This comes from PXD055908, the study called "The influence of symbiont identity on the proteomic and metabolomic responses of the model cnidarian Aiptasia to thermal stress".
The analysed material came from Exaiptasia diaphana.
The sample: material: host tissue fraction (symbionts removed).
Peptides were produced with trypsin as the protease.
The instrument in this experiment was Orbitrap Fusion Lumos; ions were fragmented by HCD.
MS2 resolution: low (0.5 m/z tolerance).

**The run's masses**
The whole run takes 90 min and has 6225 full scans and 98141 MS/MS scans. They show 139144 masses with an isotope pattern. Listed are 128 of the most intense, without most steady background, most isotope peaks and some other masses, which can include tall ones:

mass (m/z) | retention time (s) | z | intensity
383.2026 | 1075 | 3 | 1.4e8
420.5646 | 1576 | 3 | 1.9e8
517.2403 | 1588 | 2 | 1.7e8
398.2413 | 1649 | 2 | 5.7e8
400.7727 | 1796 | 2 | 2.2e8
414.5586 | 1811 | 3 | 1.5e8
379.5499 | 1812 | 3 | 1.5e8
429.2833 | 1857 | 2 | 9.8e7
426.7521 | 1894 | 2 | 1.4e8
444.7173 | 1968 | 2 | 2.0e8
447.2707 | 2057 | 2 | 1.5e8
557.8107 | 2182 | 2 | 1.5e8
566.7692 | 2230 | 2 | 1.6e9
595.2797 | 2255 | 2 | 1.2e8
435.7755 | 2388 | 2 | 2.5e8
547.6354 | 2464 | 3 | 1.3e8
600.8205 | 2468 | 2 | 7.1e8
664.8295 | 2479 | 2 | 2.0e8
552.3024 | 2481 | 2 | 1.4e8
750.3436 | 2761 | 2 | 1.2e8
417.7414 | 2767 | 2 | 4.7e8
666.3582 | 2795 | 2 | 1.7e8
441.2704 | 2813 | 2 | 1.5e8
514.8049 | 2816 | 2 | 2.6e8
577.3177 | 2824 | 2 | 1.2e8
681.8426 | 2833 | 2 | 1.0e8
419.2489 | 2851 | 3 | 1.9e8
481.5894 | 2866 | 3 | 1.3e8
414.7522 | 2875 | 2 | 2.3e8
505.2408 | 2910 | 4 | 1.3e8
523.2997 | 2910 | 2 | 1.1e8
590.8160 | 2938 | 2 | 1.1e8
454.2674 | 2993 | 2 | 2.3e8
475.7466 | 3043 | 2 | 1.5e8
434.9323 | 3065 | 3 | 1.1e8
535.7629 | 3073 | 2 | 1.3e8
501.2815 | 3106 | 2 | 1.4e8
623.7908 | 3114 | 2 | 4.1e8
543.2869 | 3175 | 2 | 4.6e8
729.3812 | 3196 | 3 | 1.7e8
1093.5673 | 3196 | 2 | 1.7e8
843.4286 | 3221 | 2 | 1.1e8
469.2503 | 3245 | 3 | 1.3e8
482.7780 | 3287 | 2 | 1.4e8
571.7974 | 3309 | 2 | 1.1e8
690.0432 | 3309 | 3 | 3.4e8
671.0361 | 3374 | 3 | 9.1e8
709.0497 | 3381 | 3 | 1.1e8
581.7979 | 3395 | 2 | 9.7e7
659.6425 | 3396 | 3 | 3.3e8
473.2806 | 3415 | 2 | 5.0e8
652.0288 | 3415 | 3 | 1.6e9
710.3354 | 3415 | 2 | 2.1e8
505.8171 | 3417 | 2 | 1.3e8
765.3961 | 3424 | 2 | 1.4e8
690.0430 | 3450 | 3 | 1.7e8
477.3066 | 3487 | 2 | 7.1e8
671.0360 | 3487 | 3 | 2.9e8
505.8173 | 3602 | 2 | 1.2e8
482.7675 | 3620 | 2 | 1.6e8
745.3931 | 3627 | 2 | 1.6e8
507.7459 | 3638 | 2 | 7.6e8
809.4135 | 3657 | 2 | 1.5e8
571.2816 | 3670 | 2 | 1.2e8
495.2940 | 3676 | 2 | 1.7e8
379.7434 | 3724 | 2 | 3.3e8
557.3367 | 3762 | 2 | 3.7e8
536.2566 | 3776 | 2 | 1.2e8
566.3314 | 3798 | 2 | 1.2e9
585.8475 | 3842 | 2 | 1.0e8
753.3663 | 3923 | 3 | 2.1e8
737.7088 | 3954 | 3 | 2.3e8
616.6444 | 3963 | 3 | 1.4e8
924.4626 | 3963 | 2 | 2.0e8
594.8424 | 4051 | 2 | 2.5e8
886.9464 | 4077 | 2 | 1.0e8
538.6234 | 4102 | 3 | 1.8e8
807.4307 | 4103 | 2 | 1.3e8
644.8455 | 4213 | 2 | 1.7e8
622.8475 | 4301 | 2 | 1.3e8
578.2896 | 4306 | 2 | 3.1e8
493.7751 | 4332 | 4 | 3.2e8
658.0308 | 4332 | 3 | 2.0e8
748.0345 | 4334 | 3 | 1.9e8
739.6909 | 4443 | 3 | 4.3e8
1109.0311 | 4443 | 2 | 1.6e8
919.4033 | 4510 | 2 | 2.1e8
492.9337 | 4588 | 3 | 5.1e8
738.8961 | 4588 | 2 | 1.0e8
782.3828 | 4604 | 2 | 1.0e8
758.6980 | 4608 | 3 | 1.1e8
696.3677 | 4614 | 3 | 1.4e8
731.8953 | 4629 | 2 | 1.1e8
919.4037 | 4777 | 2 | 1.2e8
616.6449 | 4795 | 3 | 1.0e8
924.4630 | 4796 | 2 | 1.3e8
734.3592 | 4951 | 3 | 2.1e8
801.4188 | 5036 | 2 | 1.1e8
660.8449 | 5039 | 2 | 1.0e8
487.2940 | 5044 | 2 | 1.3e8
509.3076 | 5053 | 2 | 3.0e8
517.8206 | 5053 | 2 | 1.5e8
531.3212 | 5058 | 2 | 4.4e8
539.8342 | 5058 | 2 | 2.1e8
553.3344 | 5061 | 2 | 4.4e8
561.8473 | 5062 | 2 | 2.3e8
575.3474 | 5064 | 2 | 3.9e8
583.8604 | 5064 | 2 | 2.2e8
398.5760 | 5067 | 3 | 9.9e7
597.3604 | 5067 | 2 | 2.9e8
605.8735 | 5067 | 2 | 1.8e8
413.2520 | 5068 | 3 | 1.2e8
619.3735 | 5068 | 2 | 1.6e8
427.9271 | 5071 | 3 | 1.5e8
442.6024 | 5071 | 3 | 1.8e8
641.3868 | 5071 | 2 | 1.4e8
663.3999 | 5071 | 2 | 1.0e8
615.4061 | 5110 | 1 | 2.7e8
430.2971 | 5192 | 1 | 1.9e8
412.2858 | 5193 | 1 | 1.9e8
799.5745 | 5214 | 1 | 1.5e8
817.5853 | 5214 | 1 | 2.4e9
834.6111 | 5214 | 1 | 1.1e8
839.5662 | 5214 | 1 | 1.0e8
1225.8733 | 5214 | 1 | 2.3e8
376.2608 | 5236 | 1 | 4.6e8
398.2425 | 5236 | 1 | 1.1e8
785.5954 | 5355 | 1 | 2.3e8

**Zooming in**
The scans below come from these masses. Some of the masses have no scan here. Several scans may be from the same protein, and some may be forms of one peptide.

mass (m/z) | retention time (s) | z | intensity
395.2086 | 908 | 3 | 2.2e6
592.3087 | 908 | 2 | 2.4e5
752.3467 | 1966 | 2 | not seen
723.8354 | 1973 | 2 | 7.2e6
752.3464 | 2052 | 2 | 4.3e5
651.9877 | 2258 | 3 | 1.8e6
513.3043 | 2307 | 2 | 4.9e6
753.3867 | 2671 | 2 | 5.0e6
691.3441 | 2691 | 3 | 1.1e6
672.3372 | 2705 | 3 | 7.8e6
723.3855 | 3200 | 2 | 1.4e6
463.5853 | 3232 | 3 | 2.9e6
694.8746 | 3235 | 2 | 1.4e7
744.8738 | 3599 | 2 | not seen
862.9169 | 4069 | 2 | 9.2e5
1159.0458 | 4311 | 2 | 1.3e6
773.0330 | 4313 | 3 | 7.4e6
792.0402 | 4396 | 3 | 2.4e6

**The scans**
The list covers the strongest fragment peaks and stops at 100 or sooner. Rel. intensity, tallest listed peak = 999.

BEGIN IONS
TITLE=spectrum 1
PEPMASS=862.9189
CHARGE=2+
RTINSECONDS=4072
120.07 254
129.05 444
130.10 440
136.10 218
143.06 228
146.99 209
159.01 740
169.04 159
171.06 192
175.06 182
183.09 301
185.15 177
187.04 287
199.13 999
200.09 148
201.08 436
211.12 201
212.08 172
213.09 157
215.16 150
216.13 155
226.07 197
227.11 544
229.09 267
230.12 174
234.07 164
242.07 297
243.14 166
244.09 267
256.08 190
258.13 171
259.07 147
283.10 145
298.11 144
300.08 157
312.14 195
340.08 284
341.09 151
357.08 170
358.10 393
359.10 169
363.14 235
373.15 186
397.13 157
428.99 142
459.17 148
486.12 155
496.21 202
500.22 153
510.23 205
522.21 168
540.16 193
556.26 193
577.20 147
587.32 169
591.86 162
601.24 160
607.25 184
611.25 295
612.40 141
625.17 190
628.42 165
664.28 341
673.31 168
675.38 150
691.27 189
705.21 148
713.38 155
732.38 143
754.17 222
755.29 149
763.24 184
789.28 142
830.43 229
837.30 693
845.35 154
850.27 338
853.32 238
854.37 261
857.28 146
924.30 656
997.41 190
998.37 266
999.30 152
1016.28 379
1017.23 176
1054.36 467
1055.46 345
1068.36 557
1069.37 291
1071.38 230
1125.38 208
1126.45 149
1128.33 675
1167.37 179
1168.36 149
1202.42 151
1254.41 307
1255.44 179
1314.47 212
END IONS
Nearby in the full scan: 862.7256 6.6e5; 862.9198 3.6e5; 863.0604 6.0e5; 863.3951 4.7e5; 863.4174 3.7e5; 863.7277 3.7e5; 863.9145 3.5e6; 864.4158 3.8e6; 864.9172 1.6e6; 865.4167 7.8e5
Peak annotations:
146.99: y1 +K
234.07: y2 +S
496.21: y4 +FD
625.17: y5 +E
754.17: y6 +E
853.32: y7 +V
1068.36: y9 +SQ
1167.37: y10 +V
1254.41: y11 +S
229.09: b2 +EV
358.10: b3 +E
129.05: y1-H2O
211.12: b2-H2O
340.08: b3-H2O
540.16: b5-H2O
201.08: a2
120.07: imm(F)
1069.37: y9 iso1
1168.36: y10 iso1
1255.44: y11 iso1
Candidates, best first:
1. EVEISVSQVEEFDSK 99%

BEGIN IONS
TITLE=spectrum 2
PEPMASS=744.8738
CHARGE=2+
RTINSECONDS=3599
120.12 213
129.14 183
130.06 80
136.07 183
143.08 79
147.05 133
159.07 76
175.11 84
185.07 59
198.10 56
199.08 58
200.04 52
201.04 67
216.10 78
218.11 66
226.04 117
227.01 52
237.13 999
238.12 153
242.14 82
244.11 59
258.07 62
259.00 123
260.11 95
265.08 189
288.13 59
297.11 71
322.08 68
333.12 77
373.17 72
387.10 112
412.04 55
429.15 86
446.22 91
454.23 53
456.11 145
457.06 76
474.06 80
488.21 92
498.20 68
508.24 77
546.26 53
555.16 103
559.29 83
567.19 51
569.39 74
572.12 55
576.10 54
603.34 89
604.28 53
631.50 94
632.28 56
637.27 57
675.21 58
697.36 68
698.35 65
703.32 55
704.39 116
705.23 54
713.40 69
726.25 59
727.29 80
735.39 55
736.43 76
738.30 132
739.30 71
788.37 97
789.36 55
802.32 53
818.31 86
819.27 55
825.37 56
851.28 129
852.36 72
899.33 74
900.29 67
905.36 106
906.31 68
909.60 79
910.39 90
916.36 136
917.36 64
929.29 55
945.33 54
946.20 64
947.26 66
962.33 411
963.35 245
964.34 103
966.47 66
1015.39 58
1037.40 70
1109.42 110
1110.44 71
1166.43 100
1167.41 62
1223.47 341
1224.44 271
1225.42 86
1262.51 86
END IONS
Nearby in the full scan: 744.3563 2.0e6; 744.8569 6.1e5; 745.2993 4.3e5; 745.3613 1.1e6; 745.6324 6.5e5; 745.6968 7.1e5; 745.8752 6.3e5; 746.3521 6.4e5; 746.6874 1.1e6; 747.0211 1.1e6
Peak annotations:
147.05: y1 +K
218.11: y2 +A
333.12: y3 +D
446.22: y4 +L
559.29: y5 +L
788.37: y7 +TQ
916.36: y8 +Q
508.24: y9²⁺ +V
259.00: b2 +(-17.03)-QM(+15.99)
387.10: b3 +Q
474.06: b4 +S
802.32: b7 +VQT
129.14: y1-H2O
201.04: y2-NH3
429.15: y4-NH3
899.33: y8-NH3
242.14: b2-NH3
456.11: b4-H2O
555.16: b5-H2O
789.36: y7 iso1
917.36: y8 iso1
Candidates, best first:
1. (-17.03)-QM(+15.99)QSVQTQLLDAK 99%

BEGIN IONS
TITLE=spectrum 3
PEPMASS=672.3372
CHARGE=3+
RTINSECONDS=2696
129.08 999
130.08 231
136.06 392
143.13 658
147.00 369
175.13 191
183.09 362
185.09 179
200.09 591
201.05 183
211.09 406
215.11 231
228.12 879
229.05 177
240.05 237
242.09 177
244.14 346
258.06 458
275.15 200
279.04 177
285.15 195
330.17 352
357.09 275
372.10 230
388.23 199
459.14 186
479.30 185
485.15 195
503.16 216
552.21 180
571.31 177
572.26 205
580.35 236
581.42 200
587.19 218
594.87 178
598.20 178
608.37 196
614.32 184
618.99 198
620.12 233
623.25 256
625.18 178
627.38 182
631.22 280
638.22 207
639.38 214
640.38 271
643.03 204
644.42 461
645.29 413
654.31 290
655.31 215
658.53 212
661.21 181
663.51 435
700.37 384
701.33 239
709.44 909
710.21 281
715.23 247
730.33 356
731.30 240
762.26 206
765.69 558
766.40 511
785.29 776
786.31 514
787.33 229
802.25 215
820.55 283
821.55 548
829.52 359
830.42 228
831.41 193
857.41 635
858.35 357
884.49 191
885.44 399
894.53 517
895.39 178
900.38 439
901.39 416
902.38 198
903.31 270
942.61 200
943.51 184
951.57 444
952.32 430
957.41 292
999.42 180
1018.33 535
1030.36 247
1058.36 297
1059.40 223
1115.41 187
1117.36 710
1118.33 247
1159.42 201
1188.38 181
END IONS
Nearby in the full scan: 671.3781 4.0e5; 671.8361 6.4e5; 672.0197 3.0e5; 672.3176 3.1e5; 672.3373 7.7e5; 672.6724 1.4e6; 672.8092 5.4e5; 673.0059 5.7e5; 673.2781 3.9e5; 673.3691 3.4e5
Peak annotations:
147.00: y1 +K
275.15: y2 +Q
388.23: y3 +L
459.14: y4 +A
587.19: y5 +Q
1030.36: y9
1159.42: y10 +E
709.44: y12²⁺ +EE
765.69: y13²⁺ +I
894.53: y15²⁺ +EQ
951.57: y16²⁺ +N
228.12: b2 +LN
357.09: b3 +E
485.15: b4 +Q
598.20: b5 +I
129.08: y1-H2O
200.09: a2
580.35: y10²⁺ or b5-H2O
715.23: y6 or b12²⁺
Candidates, best first:
1. LNEQIEEEEDAKQALQK 99%

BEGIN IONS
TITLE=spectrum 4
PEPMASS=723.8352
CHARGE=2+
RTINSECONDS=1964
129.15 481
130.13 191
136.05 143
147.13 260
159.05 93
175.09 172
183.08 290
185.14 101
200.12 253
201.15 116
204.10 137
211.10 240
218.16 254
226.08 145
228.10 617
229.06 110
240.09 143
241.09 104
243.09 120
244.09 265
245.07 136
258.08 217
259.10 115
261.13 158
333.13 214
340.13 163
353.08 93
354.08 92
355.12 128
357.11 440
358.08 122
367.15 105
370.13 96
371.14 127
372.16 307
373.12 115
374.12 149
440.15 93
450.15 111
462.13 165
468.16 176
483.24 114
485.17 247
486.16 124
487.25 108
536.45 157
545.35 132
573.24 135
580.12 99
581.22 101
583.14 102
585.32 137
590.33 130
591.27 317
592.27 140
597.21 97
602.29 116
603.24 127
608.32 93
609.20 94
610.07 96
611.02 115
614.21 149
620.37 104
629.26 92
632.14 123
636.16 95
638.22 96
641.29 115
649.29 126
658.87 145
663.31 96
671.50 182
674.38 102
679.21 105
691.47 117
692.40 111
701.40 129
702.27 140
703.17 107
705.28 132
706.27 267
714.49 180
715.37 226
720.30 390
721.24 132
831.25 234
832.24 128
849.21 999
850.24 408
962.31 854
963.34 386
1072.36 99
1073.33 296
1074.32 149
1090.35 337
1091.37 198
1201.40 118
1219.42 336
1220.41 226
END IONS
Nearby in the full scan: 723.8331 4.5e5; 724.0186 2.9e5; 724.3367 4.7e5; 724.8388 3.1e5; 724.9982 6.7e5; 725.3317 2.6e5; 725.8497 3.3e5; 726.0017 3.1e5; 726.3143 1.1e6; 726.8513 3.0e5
Compared with scan 3, this peptide measures about 568.33 Da lighter. The peaks in common include that scan's b2, b3, b4 and y1. Moved by the same mass: scan 3's y9 to 462.13 (y4 here), y10 to 591.27 (y5 here).
Peak annotations:
147.13: y1 +K
218.16: y2 +A
333.13: y3 +D
462.13: y4 +E
591.27: y5 +E
720.30: y6 +E
849.21: y7 +E
962.31: y8 +I
1090.35: y9 +Q
1219.42: y10 +E
228.10: b2 +LN
357.11: b3 +E
485.17: b4 +Q
129.15: y1-H2O
573.24: y5-H2O
211.10: b2-NH3
340.13: b3-NH3
468.16: b4-NH3
580.12: b5-H2O
581.22: b5-NH3
200.12: a2 or y2-H2O
358.08: b3 iso1
592.27: y5 iso1
721.24: y6 iso1
850.24: y7 iso1
963.34: y8 iso1
1091.37: y9 iso1
1220.41: y10 iso1
Candidates, best first:
1. LNEQIEEEEDAK 99%

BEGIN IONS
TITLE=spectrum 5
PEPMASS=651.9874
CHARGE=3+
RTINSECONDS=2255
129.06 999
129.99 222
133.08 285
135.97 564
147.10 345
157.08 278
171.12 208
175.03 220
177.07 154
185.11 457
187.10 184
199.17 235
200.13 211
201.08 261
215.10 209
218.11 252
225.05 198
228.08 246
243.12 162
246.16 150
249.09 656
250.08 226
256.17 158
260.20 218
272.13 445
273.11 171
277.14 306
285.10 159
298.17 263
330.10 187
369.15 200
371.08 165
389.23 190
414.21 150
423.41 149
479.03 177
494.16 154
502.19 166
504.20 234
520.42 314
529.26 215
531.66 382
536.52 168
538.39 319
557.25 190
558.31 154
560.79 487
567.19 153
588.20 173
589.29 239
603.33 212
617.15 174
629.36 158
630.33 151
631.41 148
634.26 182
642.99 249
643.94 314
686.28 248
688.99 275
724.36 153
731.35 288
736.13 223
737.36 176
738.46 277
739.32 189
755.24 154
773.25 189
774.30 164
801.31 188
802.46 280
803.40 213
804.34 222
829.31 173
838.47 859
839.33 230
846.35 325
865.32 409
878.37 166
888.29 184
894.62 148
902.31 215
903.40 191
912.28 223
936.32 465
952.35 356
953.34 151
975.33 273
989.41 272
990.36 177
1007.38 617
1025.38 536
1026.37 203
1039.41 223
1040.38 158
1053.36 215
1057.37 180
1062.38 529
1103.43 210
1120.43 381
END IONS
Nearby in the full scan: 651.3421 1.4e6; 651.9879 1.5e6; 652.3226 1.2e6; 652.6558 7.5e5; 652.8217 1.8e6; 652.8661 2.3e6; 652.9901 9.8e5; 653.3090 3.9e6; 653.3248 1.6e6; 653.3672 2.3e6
Peak annotations:
147.10: y1 +K
260.20: y2 +I
389.23: y3 +E
502.19: y4 +I
589.29: y5 +S
736.13: y6 +M(+15.99)
865.32: y7 +E
952.35: y8 +S
1053.36: y9 +T
330.10: b3 +(+57.02)-SKG
557.25: b5 +NL
686.28: b6 +E
773.25: b7 +S
129.06: y1-H2O
953.34: y8 iso1
Candidates, best first:
1. (+57.02)-SKGNLESQTSEM(+15.99)SIEIK 60%
2. SK(+57.02)GNLESQTSEM(+15.99)SIEIK 5%

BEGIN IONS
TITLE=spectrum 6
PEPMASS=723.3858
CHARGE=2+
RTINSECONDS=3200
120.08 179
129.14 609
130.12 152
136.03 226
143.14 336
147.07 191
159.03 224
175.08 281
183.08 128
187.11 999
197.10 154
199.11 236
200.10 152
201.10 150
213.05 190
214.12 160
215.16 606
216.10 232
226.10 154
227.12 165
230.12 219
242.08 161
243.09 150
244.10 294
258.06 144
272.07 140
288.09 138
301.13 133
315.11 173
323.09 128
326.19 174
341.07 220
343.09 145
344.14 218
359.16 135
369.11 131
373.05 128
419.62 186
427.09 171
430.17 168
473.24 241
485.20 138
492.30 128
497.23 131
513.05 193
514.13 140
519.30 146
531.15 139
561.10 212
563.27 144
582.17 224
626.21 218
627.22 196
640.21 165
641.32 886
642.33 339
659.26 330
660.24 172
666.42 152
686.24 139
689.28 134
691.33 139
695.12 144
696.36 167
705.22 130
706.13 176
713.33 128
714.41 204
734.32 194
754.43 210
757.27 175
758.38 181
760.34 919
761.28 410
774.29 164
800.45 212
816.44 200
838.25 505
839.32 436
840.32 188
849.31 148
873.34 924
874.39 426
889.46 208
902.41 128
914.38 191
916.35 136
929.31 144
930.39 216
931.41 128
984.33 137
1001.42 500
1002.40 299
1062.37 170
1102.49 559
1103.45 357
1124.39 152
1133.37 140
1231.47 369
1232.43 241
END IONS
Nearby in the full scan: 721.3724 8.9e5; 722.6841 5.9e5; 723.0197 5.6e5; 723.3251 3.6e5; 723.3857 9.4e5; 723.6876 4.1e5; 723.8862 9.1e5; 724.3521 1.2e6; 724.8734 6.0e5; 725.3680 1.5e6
Peak annotations:
175.08: y1 +R
288.09: y2 +I
473.24: y4 +AN
659.26: y5 +E(+57.02)
760.34: y6 +T
873.34: y7 +L
1001.42: y8 +Q
1102.49: y9 +T
1231.47: y10 +E
215.16: b2 +TL
344.14: b3 +E
686.24: b6 +TQL
197.10: b2-H2O
326.19: b3-H2O
427.09: b4-H2O
187.11: a2
714.41: precursor-H2O²⁺
660.24: y5 iso1
761.28: y6 iso1
874.39: y7 iso1
1002.40: y8 iso1
1103.45: y9 iso1
1232.43: y10 iso1
Candidates, best first:
1. TLETQLTE(+57.02)ANIR 75%

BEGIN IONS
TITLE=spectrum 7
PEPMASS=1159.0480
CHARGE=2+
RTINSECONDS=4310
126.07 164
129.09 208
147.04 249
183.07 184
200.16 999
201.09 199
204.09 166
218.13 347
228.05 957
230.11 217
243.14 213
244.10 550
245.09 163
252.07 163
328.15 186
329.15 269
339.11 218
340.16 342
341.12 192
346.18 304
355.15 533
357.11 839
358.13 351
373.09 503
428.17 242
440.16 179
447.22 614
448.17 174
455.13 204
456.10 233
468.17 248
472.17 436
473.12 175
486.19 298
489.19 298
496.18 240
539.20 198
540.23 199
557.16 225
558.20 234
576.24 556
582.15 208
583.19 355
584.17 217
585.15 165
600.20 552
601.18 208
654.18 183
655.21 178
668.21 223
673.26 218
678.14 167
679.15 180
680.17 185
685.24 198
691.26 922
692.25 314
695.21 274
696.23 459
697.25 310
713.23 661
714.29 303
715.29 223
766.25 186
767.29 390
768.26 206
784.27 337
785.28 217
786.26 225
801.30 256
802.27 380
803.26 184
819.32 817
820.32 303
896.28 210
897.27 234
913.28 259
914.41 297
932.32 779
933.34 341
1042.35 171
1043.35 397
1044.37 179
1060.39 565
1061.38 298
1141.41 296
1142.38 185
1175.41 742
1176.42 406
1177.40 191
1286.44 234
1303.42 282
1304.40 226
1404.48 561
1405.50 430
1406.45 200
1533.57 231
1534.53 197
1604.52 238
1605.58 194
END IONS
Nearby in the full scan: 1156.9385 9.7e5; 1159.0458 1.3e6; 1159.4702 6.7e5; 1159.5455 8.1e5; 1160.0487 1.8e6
Peak annotations:
147.04: y1 +K
218.13: y2 +A
346.18: y3 +Q
447.22: y4 +T
576.24: y5 +E
691.26: y6 +D
819.32: y7 +Q
932.32: y8 +L
1060.39: y9 +Q
1175.41: y10 +D
1303.42: y11 +Q
1404.48: y12 +T
1533.57: y13 +E
228.05: b2 +NL
357.11: b3 +E
472.17: b4 +D
600.20: b5 +Q
713.23: b6 +L
784.27: b7 +A
913.28: b8 +E
129.09: y1-H2O
328.15: y3-H2O
558.20: y5-H2O
673.26: y6-H2O
801.30: y7-H2O
339.11: b3-H2O
340.16: b3-NH3
455.13: b4-NH3
582.15: b5-H2O
583.19: b5-NH3
695.21: b6-H2O
696.23: b6-NH3
766.25: b7-H2O
896.28: b8-NH3
685.24: a6
200.16: a2 or y2-H2O
329.15: a3 or y3-NH3
767.29: b7-NH3 or y13²⁺
914.41: y8-H2O or y16-H2O²⁺
448.17: y4 iso1
473.12: b4 iso1
601.18: b5 iso1
692.25: y6 iso1
714.29: b6 iso1
785.28: b7 iso1
820.32: y7 iso1
933.34: y8 iso1
1061.38: y9 iso1
1176.42: y10 iso1
1304.40: y11 iso1
1405.50: y12 iso1
1534.53: y13 iso1
Candidates, best first:
1. NLEDQLAETQDQLQDETQAK 99%

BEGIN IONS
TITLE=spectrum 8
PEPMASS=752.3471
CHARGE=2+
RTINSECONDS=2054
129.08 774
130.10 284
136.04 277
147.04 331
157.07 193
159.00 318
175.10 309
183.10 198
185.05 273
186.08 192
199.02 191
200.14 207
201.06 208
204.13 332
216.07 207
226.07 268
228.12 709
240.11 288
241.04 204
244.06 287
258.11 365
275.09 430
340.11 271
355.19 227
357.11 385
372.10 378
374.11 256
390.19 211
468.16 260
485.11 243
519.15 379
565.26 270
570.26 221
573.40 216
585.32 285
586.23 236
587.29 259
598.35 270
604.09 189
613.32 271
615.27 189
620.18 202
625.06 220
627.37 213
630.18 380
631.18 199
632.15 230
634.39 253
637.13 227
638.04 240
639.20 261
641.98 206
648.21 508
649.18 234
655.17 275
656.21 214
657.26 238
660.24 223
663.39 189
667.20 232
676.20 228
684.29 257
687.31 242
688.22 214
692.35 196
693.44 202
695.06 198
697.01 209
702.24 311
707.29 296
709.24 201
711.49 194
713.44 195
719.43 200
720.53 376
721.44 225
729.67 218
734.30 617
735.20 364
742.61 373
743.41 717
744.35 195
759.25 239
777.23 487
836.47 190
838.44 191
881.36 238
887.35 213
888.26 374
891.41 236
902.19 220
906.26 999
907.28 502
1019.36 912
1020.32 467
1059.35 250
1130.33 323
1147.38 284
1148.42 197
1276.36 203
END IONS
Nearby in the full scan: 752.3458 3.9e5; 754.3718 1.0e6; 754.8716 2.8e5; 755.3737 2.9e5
Against scan 4, the neutral mass is about 57.02 Da heavier. The peaks in common include that scan's b2, b3, b4 and y1. Moved by the same mass: scan 4's y3 to 390.19, y4 to 519.15, y5 to 648.21, y6 to 777.23, y7 to 906.26.
Peak annotations:
147.04: y1 +K
390.19: y3 +D(+57.02)A
519.15: y4 +E
648.21: y5 +E
777.23: y6 +E
906.26: y7 +E
1019.36: y8 +I
1147.38: y9 +Q
1276.36: y10 +E
228.12: b2 +LN
357.11: b3 +E
485.11: b4 +Q
598.35: b5 +I
129.08: y1-H2O
201.06: y2-NH3
759.25: y6-H2O
340.11: b3-NH3
468.16: b4-NH3
709.24: b6-H2O
570.26: a5
200.14: a2 or y2-H2O
743.41: precursor-H2O²⁺
649.18: y5 iso1
907.28: y7 iso1
1020.32: y8 iso1
1148.42: y9 iso1
Candidates, best first:
1. LNEQIEEEED(+57.02)AK 55%

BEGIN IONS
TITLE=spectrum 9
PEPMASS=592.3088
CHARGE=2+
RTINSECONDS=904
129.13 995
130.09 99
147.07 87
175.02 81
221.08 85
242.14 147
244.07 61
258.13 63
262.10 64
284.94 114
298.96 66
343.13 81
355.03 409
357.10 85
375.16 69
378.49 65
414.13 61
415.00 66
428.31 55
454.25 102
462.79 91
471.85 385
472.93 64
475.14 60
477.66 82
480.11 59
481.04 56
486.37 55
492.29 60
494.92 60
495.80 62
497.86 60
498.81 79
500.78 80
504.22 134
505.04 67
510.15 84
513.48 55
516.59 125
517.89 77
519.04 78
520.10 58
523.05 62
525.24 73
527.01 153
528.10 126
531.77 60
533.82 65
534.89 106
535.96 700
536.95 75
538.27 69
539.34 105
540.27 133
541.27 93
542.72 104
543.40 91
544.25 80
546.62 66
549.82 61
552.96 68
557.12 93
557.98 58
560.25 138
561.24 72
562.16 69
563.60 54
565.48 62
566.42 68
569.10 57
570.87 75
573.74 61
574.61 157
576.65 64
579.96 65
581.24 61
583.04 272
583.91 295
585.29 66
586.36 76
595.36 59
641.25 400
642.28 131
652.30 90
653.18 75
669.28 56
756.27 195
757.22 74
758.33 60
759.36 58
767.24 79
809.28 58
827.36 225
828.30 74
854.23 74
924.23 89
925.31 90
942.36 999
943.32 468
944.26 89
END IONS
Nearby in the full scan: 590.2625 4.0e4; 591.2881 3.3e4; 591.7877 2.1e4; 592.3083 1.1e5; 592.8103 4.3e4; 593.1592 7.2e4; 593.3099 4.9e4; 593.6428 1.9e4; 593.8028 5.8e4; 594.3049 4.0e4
Peak annotations:
175.02: y1 +R
262.10: y2 +S
375.16: y3 +I
504.22: y4 +E
641.25: y5 +H
756.27: y6 +D
827.36: y7 +A
942.36: y8 +D
471.85: y8²⁺
535.96: y9²⁺ +K
242.14: b2 +LK
357.10: b3 +D
428.31: b4 +A
809.28: b7 +DHE
244.07: y2-H2O
925.31: y8-NH3
525.24: b5-H2O
652.30: a6
642.28: y5 iso1
757.22: y6 iso1
828.30: y7 iso1
943.32: y8 iso1
Candidates, best first:
1. LKDADHEISR 99%

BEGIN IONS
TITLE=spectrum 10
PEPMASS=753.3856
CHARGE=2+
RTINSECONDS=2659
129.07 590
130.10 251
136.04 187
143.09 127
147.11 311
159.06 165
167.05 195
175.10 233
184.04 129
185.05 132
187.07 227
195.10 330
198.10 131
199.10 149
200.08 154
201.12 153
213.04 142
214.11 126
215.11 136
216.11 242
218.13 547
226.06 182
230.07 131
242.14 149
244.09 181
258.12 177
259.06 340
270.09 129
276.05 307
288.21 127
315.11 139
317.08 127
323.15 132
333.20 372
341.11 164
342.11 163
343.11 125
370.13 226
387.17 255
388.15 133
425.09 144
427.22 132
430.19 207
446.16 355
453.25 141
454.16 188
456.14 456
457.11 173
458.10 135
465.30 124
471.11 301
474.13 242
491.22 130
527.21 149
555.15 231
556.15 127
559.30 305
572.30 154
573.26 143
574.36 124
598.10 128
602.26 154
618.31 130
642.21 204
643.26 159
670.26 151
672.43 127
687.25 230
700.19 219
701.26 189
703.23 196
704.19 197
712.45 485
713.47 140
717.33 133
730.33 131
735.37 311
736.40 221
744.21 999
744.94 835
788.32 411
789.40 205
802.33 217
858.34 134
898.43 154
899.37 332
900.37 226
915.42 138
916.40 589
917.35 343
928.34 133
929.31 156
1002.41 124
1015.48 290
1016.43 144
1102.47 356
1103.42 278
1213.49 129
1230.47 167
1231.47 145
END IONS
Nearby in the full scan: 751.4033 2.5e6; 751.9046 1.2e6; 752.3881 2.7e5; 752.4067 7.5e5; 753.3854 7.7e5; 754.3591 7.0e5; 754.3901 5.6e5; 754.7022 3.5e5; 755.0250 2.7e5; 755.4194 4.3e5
Compared with scan 2, the neutral mass is about 17.02 Da heavier. Recurring here: scan 2's y1, y2, y3, y4, y5, y7 and y8. Moved by the same mass: scan 2's b2 to 276.05, b4 to 491.22.
Peak annotations:
147.11: y1 +K
218.13: y2 +A
333.20: y3 +D
446.16: y4 +L
559.30: y5 +L
687.25: y6 +Q
788.32: y7 +T
916.40: y8 +Q
1015.48: y9 +V
1102.47: y10 +S
1230.47: y11 +Q
276.05: b2 +QM(+15.99)
491.22: b4 +QS
129.07: y1-H2O
200.08: y2-H2O
315.11: y3-H2O
670.26: y6-NH3
898.43: y8-H2O
258.12: b2-H2O
259.06: b2-NH3
474.13: b4-NH3
929.31: b8-H2O
744.21: precursor-H2O²⁺
789.40: y7 iso1
917.35: y8 iso1
1016.43: y9 iso1
1103.42: y10 iso1
1231.47: y11 iso1
Candidates, best first:
1. QM(+15.99)QSVQTQLLDAK 99%

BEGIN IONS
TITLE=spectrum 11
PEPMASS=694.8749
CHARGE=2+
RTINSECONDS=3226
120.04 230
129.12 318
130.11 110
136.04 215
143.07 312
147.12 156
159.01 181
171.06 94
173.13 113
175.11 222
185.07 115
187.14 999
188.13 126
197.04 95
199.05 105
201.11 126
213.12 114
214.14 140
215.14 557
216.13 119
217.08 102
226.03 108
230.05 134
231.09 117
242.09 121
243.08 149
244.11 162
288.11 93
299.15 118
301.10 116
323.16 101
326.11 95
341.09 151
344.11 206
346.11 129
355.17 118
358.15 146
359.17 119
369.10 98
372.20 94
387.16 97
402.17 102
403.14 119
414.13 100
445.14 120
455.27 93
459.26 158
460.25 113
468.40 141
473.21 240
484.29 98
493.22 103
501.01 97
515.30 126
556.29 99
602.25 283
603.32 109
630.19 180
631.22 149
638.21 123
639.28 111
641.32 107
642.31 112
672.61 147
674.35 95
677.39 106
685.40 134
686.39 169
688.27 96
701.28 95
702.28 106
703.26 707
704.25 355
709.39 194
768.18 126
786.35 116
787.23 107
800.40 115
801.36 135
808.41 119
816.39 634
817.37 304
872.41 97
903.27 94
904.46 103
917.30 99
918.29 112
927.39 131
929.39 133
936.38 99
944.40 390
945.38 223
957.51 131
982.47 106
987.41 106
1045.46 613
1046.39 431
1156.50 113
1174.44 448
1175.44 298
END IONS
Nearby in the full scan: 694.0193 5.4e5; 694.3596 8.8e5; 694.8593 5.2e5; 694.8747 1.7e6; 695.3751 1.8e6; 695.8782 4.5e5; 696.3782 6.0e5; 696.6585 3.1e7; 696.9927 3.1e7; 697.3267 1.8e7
Peak annotations:
175.11: y1 +R
288.11: y2 +I
402.17: y3 +N
473.21: y4 +A
602.25: y5 +E
703.26: y6 +T
816.39: y7 +L
944.40: y8 +Q
1045.46: y9 +T
1174.44: y10 +E
215.14: b2 +TL
344.11: b3 +E
445.14: b4 +T
987.41: b9
927.39: y8-NH3
1156.50: y10-H2O
197.04: b2-H2O
326.11: b3-H2O
556.29: b5-NH3
187.14: a2
603.32: y5 iso1
704.25: y6 iso1
817.37: y7 iso1
945.38: y8 iso1
1046.39: y9 iso1
1175.44: y10 iso1
Candidates, best first:
1. TLETQLTEANIR 99%

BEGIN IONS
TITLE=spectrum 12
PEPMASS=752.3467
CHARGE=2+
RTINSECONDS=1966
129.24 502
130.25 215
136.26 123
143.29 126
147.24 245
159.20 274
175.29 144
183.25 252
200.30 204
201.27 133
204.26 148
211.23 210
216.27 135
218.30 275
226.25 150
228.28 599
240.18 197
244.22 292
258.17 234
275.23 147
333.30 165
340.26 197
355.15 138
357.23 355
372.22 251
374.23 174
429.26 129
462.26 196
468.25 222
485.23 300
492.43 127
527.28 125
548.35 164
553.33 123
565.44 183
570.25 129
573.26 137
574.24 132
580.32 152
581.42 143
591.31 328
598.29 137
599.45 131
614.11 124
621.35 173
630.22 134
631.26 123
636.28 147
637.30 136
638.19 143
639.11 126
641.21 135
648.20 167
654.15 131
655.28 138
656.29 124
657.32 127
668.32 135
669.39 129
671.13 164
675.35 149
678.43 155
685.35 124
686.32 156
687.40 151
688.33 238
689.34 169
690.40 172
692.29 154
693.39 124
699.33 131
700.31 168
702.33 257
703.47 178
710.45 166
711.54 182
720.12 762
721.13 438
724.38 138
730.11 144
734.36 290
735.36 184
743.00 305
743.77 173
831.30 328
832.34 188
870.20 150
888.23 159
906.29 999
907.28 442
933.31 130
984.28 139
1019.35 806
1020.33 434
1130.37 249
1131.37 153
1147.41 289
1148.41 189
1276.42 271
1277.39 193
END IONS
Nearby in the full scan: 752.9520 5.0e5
Against scan 4, the neutral mass is about 57.02 Da heavier. Recurring here: scan 4's b3, b4, y1, y2, y3, y4, y5 and y6. Moved by the same mass: that scan's y7 to 906.29, y8 to 1019.35, y9 to 1147.41, y10 to 1276.42.
Peak annotations:
147.24: y1 +K
218.30: y2 +A
333.30: y3 +D
462.26: y4 +E
591.31: y5 +E
720.12: y6 +E
906.29: y7 +E(+57.02)
1019.35: y8 +I
1147.41: y9 +Q
1276.42: y10 +E
228.28: b2 +LN
357.23: b3 +E
485.23: b4 +Q
598.29: b5 +I
129.24: y1-H2O
573.26: y5-H2O
211.23: b2-NH3
340.26: b3-NH3
468.25: b4-NH3
580.32: b5-H2O
570.25: a5
743.00: precursor-H2O²⁺
721.13: y6 iso1
907.28: y7 iso1
1020.33: y8 iso1
1148.41: y9 iso1
1277.39: y10 iso1
Candidates, best first:
1. LNEQIE(+57.02)EEEDAK 70%

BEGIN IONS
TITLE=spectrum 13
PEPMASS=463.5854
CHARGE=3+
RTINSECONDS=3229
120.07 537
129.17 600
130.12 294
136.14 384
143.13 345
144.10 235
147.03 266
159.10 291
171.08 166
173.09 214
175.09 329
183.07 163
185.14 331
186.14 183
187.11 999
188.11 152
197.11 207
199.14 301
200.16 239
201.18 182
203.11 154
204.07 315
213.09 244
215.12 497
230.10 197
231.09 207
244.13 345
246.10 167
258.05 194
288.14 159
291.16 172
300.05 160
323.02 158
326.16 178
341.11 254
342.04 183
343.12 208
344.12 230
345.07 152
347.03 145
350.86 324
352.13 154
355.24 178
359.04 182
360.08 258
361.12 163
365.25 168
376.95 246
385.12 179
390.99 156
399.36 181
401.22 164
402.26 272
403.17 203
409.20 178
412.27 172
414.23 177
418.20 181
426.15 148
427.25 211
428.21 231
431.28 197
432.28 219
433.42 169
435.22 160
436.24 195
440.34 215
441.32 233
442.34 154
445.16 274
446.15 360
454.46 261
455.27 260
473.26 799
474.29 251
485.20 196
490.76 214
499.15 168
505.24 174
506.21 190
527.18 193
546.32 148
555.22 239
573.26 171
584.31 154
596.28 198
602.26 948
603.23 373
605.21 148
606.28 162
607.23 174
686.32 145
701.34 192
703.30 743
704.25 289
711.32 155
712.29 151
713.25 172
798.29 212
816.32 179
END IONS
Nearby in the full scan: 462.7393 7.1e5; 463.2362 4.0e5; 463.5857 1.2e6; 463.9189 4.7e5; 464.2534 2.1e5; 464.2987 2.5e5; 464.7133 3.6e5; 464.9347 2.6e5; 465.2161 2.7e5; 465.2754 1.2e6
The same neutral mass as scan 11, in a different charge state and at about the same time. Recurring here: scan 11's b3, b4, y1, y2, y3, y4, y5 and y6.
Peak annotations:
175.09: y1 +R
288.14: y2 +I
402.26: y3 +N
473.26: y4 +A
602.26: y5 +E
703.30: y6 +T
352.13: y6²⁺
215.12: b2 +TL
344.12: b3 +E
445.16: b4 +T
573.26: b5 +Q
686.32: b6 +L
584.31: y5-H2O
197.11: b2-H2O
326.16: b3-H2O
555.22: b5-H2O
187.11: a2
474.29: y4 iso1
603.23: y5 iso1
704.25: y6 iso1
Candidates, best first:
1. TLETQLTEANIR 99%

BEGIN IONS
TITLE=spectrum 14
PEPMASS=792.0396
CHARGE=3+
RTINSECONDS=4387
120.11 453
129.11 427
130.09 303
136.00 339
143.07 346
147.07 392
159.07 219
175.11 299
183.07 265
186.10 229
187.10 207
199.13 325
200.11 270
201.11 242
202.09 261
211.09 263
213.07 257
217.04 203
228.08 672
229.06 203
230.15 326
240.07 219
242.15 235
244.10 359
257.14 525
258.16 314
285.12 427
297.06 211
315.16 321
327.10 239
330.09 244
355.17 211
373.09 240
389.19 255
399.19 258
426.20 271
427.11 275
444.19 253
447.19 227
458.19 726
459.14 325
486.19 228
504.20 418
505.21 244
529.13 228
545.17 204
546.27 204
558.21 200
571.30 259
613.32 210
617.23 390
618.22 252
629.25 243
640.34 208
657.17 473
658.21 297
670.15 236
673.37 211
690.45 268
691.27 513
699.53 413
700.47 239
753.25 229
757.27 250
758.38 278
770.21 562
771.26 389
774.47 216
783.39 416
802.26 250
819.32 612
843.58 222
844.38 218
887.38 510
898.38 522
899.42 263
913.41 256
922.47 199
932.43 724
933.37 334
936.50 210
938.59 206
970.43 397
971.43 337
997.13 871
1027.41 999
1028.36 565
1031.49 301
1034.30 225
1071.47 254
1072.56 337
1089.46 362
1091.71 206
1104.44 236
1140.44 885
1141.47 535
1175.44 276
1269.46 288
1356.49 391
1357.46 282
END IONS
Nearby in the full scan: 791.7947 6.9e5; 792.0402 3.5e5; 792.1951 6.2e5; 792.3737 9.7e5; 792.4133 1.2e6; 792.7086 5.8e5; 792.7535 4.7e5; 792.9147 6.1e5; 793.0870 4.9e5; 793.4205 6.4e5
Peak annotations:
147.07: y1 +K
447.19: y4 +TQA
691.27: y6 +DE
819.32: y7 +Q
932.43: y8 +L
1175.44: y10 +DQ
228.08: b2 +NL
529.13: b4 +E(+57.02)D
657.17: b5 +Q
770.21: b6 +L
970.43: b8 +AE
1071.47: b9 +T
129.11: y1-H2O
558.21: y5-H2O
211.09: b2-NH3
753.25: b6-NH3
629.25: a5
933.37: y8 iso1
Candidates, best first:
1. NLE(+57.02)DQLAETQDQLQDETQAK 35%
2. NLED(+57.02)QLAETQDQLQDETQAK 35%
3. (+57.02)-NLEDQLAETQDQLQDETQAK 5%

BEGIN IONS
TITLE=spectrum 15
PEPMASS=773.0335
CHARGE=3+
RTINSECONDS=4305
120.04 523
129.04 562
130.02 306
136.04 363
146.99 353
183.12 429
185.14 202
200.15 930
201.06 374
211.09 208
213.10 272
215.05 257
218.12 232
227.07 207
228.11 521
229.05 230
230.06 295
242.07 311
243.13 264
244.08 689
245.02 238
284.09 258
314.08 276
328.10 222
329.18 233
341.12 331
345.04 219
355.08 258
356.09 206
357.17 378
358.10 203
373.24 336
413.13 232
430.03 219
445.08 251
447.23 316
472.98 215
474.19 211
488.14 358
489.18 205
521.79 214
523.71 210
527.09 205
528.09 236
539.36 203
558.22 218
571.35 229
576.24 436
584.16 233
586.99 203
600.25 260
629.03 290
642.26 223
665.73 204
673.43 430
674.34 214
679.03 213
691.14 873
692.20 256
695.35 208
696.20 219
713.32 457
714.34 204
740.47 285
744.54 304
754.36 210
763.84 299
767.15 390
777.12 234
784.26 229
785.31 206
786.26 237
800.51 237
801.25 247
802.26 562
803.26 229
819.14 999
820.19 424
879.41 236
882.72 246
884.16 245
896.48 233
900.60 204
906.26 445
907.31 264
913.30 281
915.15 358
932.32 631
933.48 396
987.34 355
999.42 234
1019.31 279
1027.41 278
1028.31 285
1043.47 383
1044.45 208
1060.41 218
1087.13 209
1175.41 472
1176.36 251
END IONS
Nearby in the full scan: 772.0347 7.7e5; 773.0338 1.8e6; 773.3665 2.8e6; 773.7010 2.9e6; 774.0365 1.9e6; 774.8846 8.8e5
The same neutral mass as scan 7, in a different charge state and at about the same time. Shared peaks include that scan's y2, y4, y5, y6, y7, y8, y9 and y10.
Peak annotations:
146.99: y1 +K
218.12: y2 +A
447.23: y4 +TQ
576.24: y5 +E
691.14: y6 +D
819.14: y7 +Q
932.32: y8 +L
1060.41: y9 +Q
1175.41: y10 +D
228.11: b2 +NL
357.17: b3 +E
600.25: b5 +DQ
713.32: b6 +L
784.26: b7 +A
913.30: b8 +E
129.04: y1-H2O
328.10: y3-H2O
558.22: y5-H2O
801.25: y7-H2O
211.09: b2-NH3
695.35: b6-H2O
696.20: b6-NH3
200.15: a2 or y2-H2O
329.18: a3 or y3-NH3
692.20: y6 iso1
714.34: b6 iso1
820.19: y7 iso1
933.48: y8 iso1
1176.36: y10 iso1
Candidates, best first:
1. NLEDQLAETQDQLQDETQAK 99%

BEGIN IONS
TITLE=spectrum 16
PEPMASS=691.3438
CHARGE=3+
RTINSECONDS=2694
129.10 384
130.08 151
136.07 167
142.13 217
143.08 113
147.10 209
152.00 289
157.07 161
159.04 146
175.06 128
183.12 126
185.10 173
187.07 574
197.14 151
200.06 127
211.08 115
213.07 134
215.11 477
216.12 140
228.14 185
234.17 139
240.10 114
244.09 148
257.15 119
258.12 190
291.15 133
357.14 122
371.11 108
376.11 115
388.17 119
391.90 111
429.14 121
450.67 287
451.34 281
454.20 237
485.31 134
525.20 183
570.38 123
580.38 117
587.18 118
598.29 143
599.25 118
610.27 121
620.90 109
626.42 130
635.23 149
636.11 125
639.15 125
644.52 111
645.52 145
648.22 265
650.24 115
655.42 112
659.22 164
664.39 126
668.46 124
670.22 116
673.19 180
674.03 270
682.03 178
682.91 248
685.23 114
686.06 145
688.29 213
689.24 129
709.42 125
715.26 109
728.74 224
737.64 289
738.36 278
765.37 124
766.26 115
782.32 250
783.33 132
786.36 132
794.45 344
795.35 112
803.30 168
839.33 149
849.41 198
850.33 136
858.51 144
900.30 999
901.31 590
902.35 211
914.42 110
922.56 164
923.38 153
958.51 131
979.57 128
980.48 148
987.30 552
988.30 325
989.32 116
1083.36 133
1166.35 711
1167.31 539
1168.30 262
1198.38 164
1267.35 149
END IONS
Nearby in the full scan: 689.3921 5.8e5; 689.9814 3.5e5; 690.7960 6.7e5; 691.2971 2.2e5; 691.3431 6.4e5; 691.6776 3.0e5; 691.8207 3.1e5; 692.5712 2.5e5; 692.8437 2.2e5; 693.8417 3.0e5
Peak annotations:
147.10: y1 +K
388.17: y3 +LQ
587.18: y5 +QA
715.26: y6 +K
786.36: y7 +A
451.34: y8²⁺ +D
794.45: y13²⁺
858.51: y14²⁺ +Q
228.14: b2 +LN
357.14: b3 +E
485.31: b4 +Q
598.29: b5 +I
129.10: y1-H2O
211.08: b2-NH3
200.06: a2
580.38: y10²⁺ or b5-H2O
Candidates, best first:
1. LNEQIE(+57.02)EEEDAKQALQK 25%
2. LNEQIEE(+57.02)EEDAKQALQK 15%
3. LNEQIEEEE(+57.02)DAKQALQK 15%
4. LNEQIEEE(+57.02)EDAKQALQK 15%

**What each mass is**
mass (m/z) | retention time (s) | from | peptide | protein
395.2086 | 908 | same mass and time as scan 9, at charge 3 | LKDADHEISR | Uncharacterized protein (A0A913XA20)
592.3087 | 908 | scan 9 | LKDADHEISR | Uncharacterized protein (A0A913XA20)
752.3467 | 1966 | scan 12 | LNEQIE(+57.02)EEEDAK (uncertain) | Uncharacterized protein (A0A913XA20), if the peptide is right
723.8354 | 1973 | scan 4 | LNEQIEEEEDAK | Uncharacterized protein (A0A913XA20)
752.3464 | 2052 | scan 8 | LNEQIEEEED(+57.02)AK (uncertain) | Uncharacterized protein (A0A913XA20), if the peptide is right
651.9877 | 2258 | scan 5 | (+57.02)-SKGNLESQTSEM(+15.99)SIEIK (uncertain) | Uncharacterized protein (A0A913XA20), if the peptide is right
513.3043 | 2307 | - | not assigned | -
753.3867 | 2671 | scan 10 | QM(+15.99)QSVQTQLLDAK | Uncharacterized protein (A0A913XA20)
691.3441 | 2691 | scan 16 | LNEQIE(+57.02)EEEDAKQALQK (only a guess) | Uncharacterized protein (A0A913XA20), if the peptide is right
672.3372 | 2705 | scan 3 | LNEQIEEEEDAKQALQK | Uncharacterized protein (A0A913XA20)
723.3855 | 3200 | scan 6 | TLETQLTE(+57.02)ANIR (uncertain) | Uncharacterized protein (A0A913XA20), if the peptide is right
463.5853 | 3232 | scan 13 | TLETQLTEANIR | Uncharacterized protein (A0A913XA20)
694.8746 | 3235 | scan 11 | TLETQLTEANIR | Uncharacterized protein (A0A913XA20)
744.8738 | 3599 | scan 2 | (-17.03)-QM(+15.99)QSVQTQLLDAK | Uncharacterized protein (A0A913XA20)
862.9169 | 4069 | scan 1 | EVEISVSQVEEFDSK | Uncharacterized protein (A0A913XA20)
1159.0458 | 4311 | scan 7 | NLEDQLAETQDQLQDETQAK | Uncharacterized protein (A0A913XA20)
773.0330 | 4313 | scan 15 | NLEDQLAETQDQLQDETQAK | Uncharacterized protein (A0A913XA20)
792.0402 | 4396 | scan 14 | NLE(+57.02)DQLAETQDQLQDETQAK (only a guess) | Uncharacterized protein (A0A913XA20), if the peptide is right

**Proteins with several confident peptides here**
- Scans 1, 2, 3, 4, 7, 9, 10, 11, 13 and 15: 7 peptides of Uncharacterized protein (A0A913XA20). These scans cover residues 1252-1263, 1284-1298, 1308-1327 and 1334-1373 of its 1966 residues. Scans 5, 6, 8, 12, 14 and 16 may belong here too.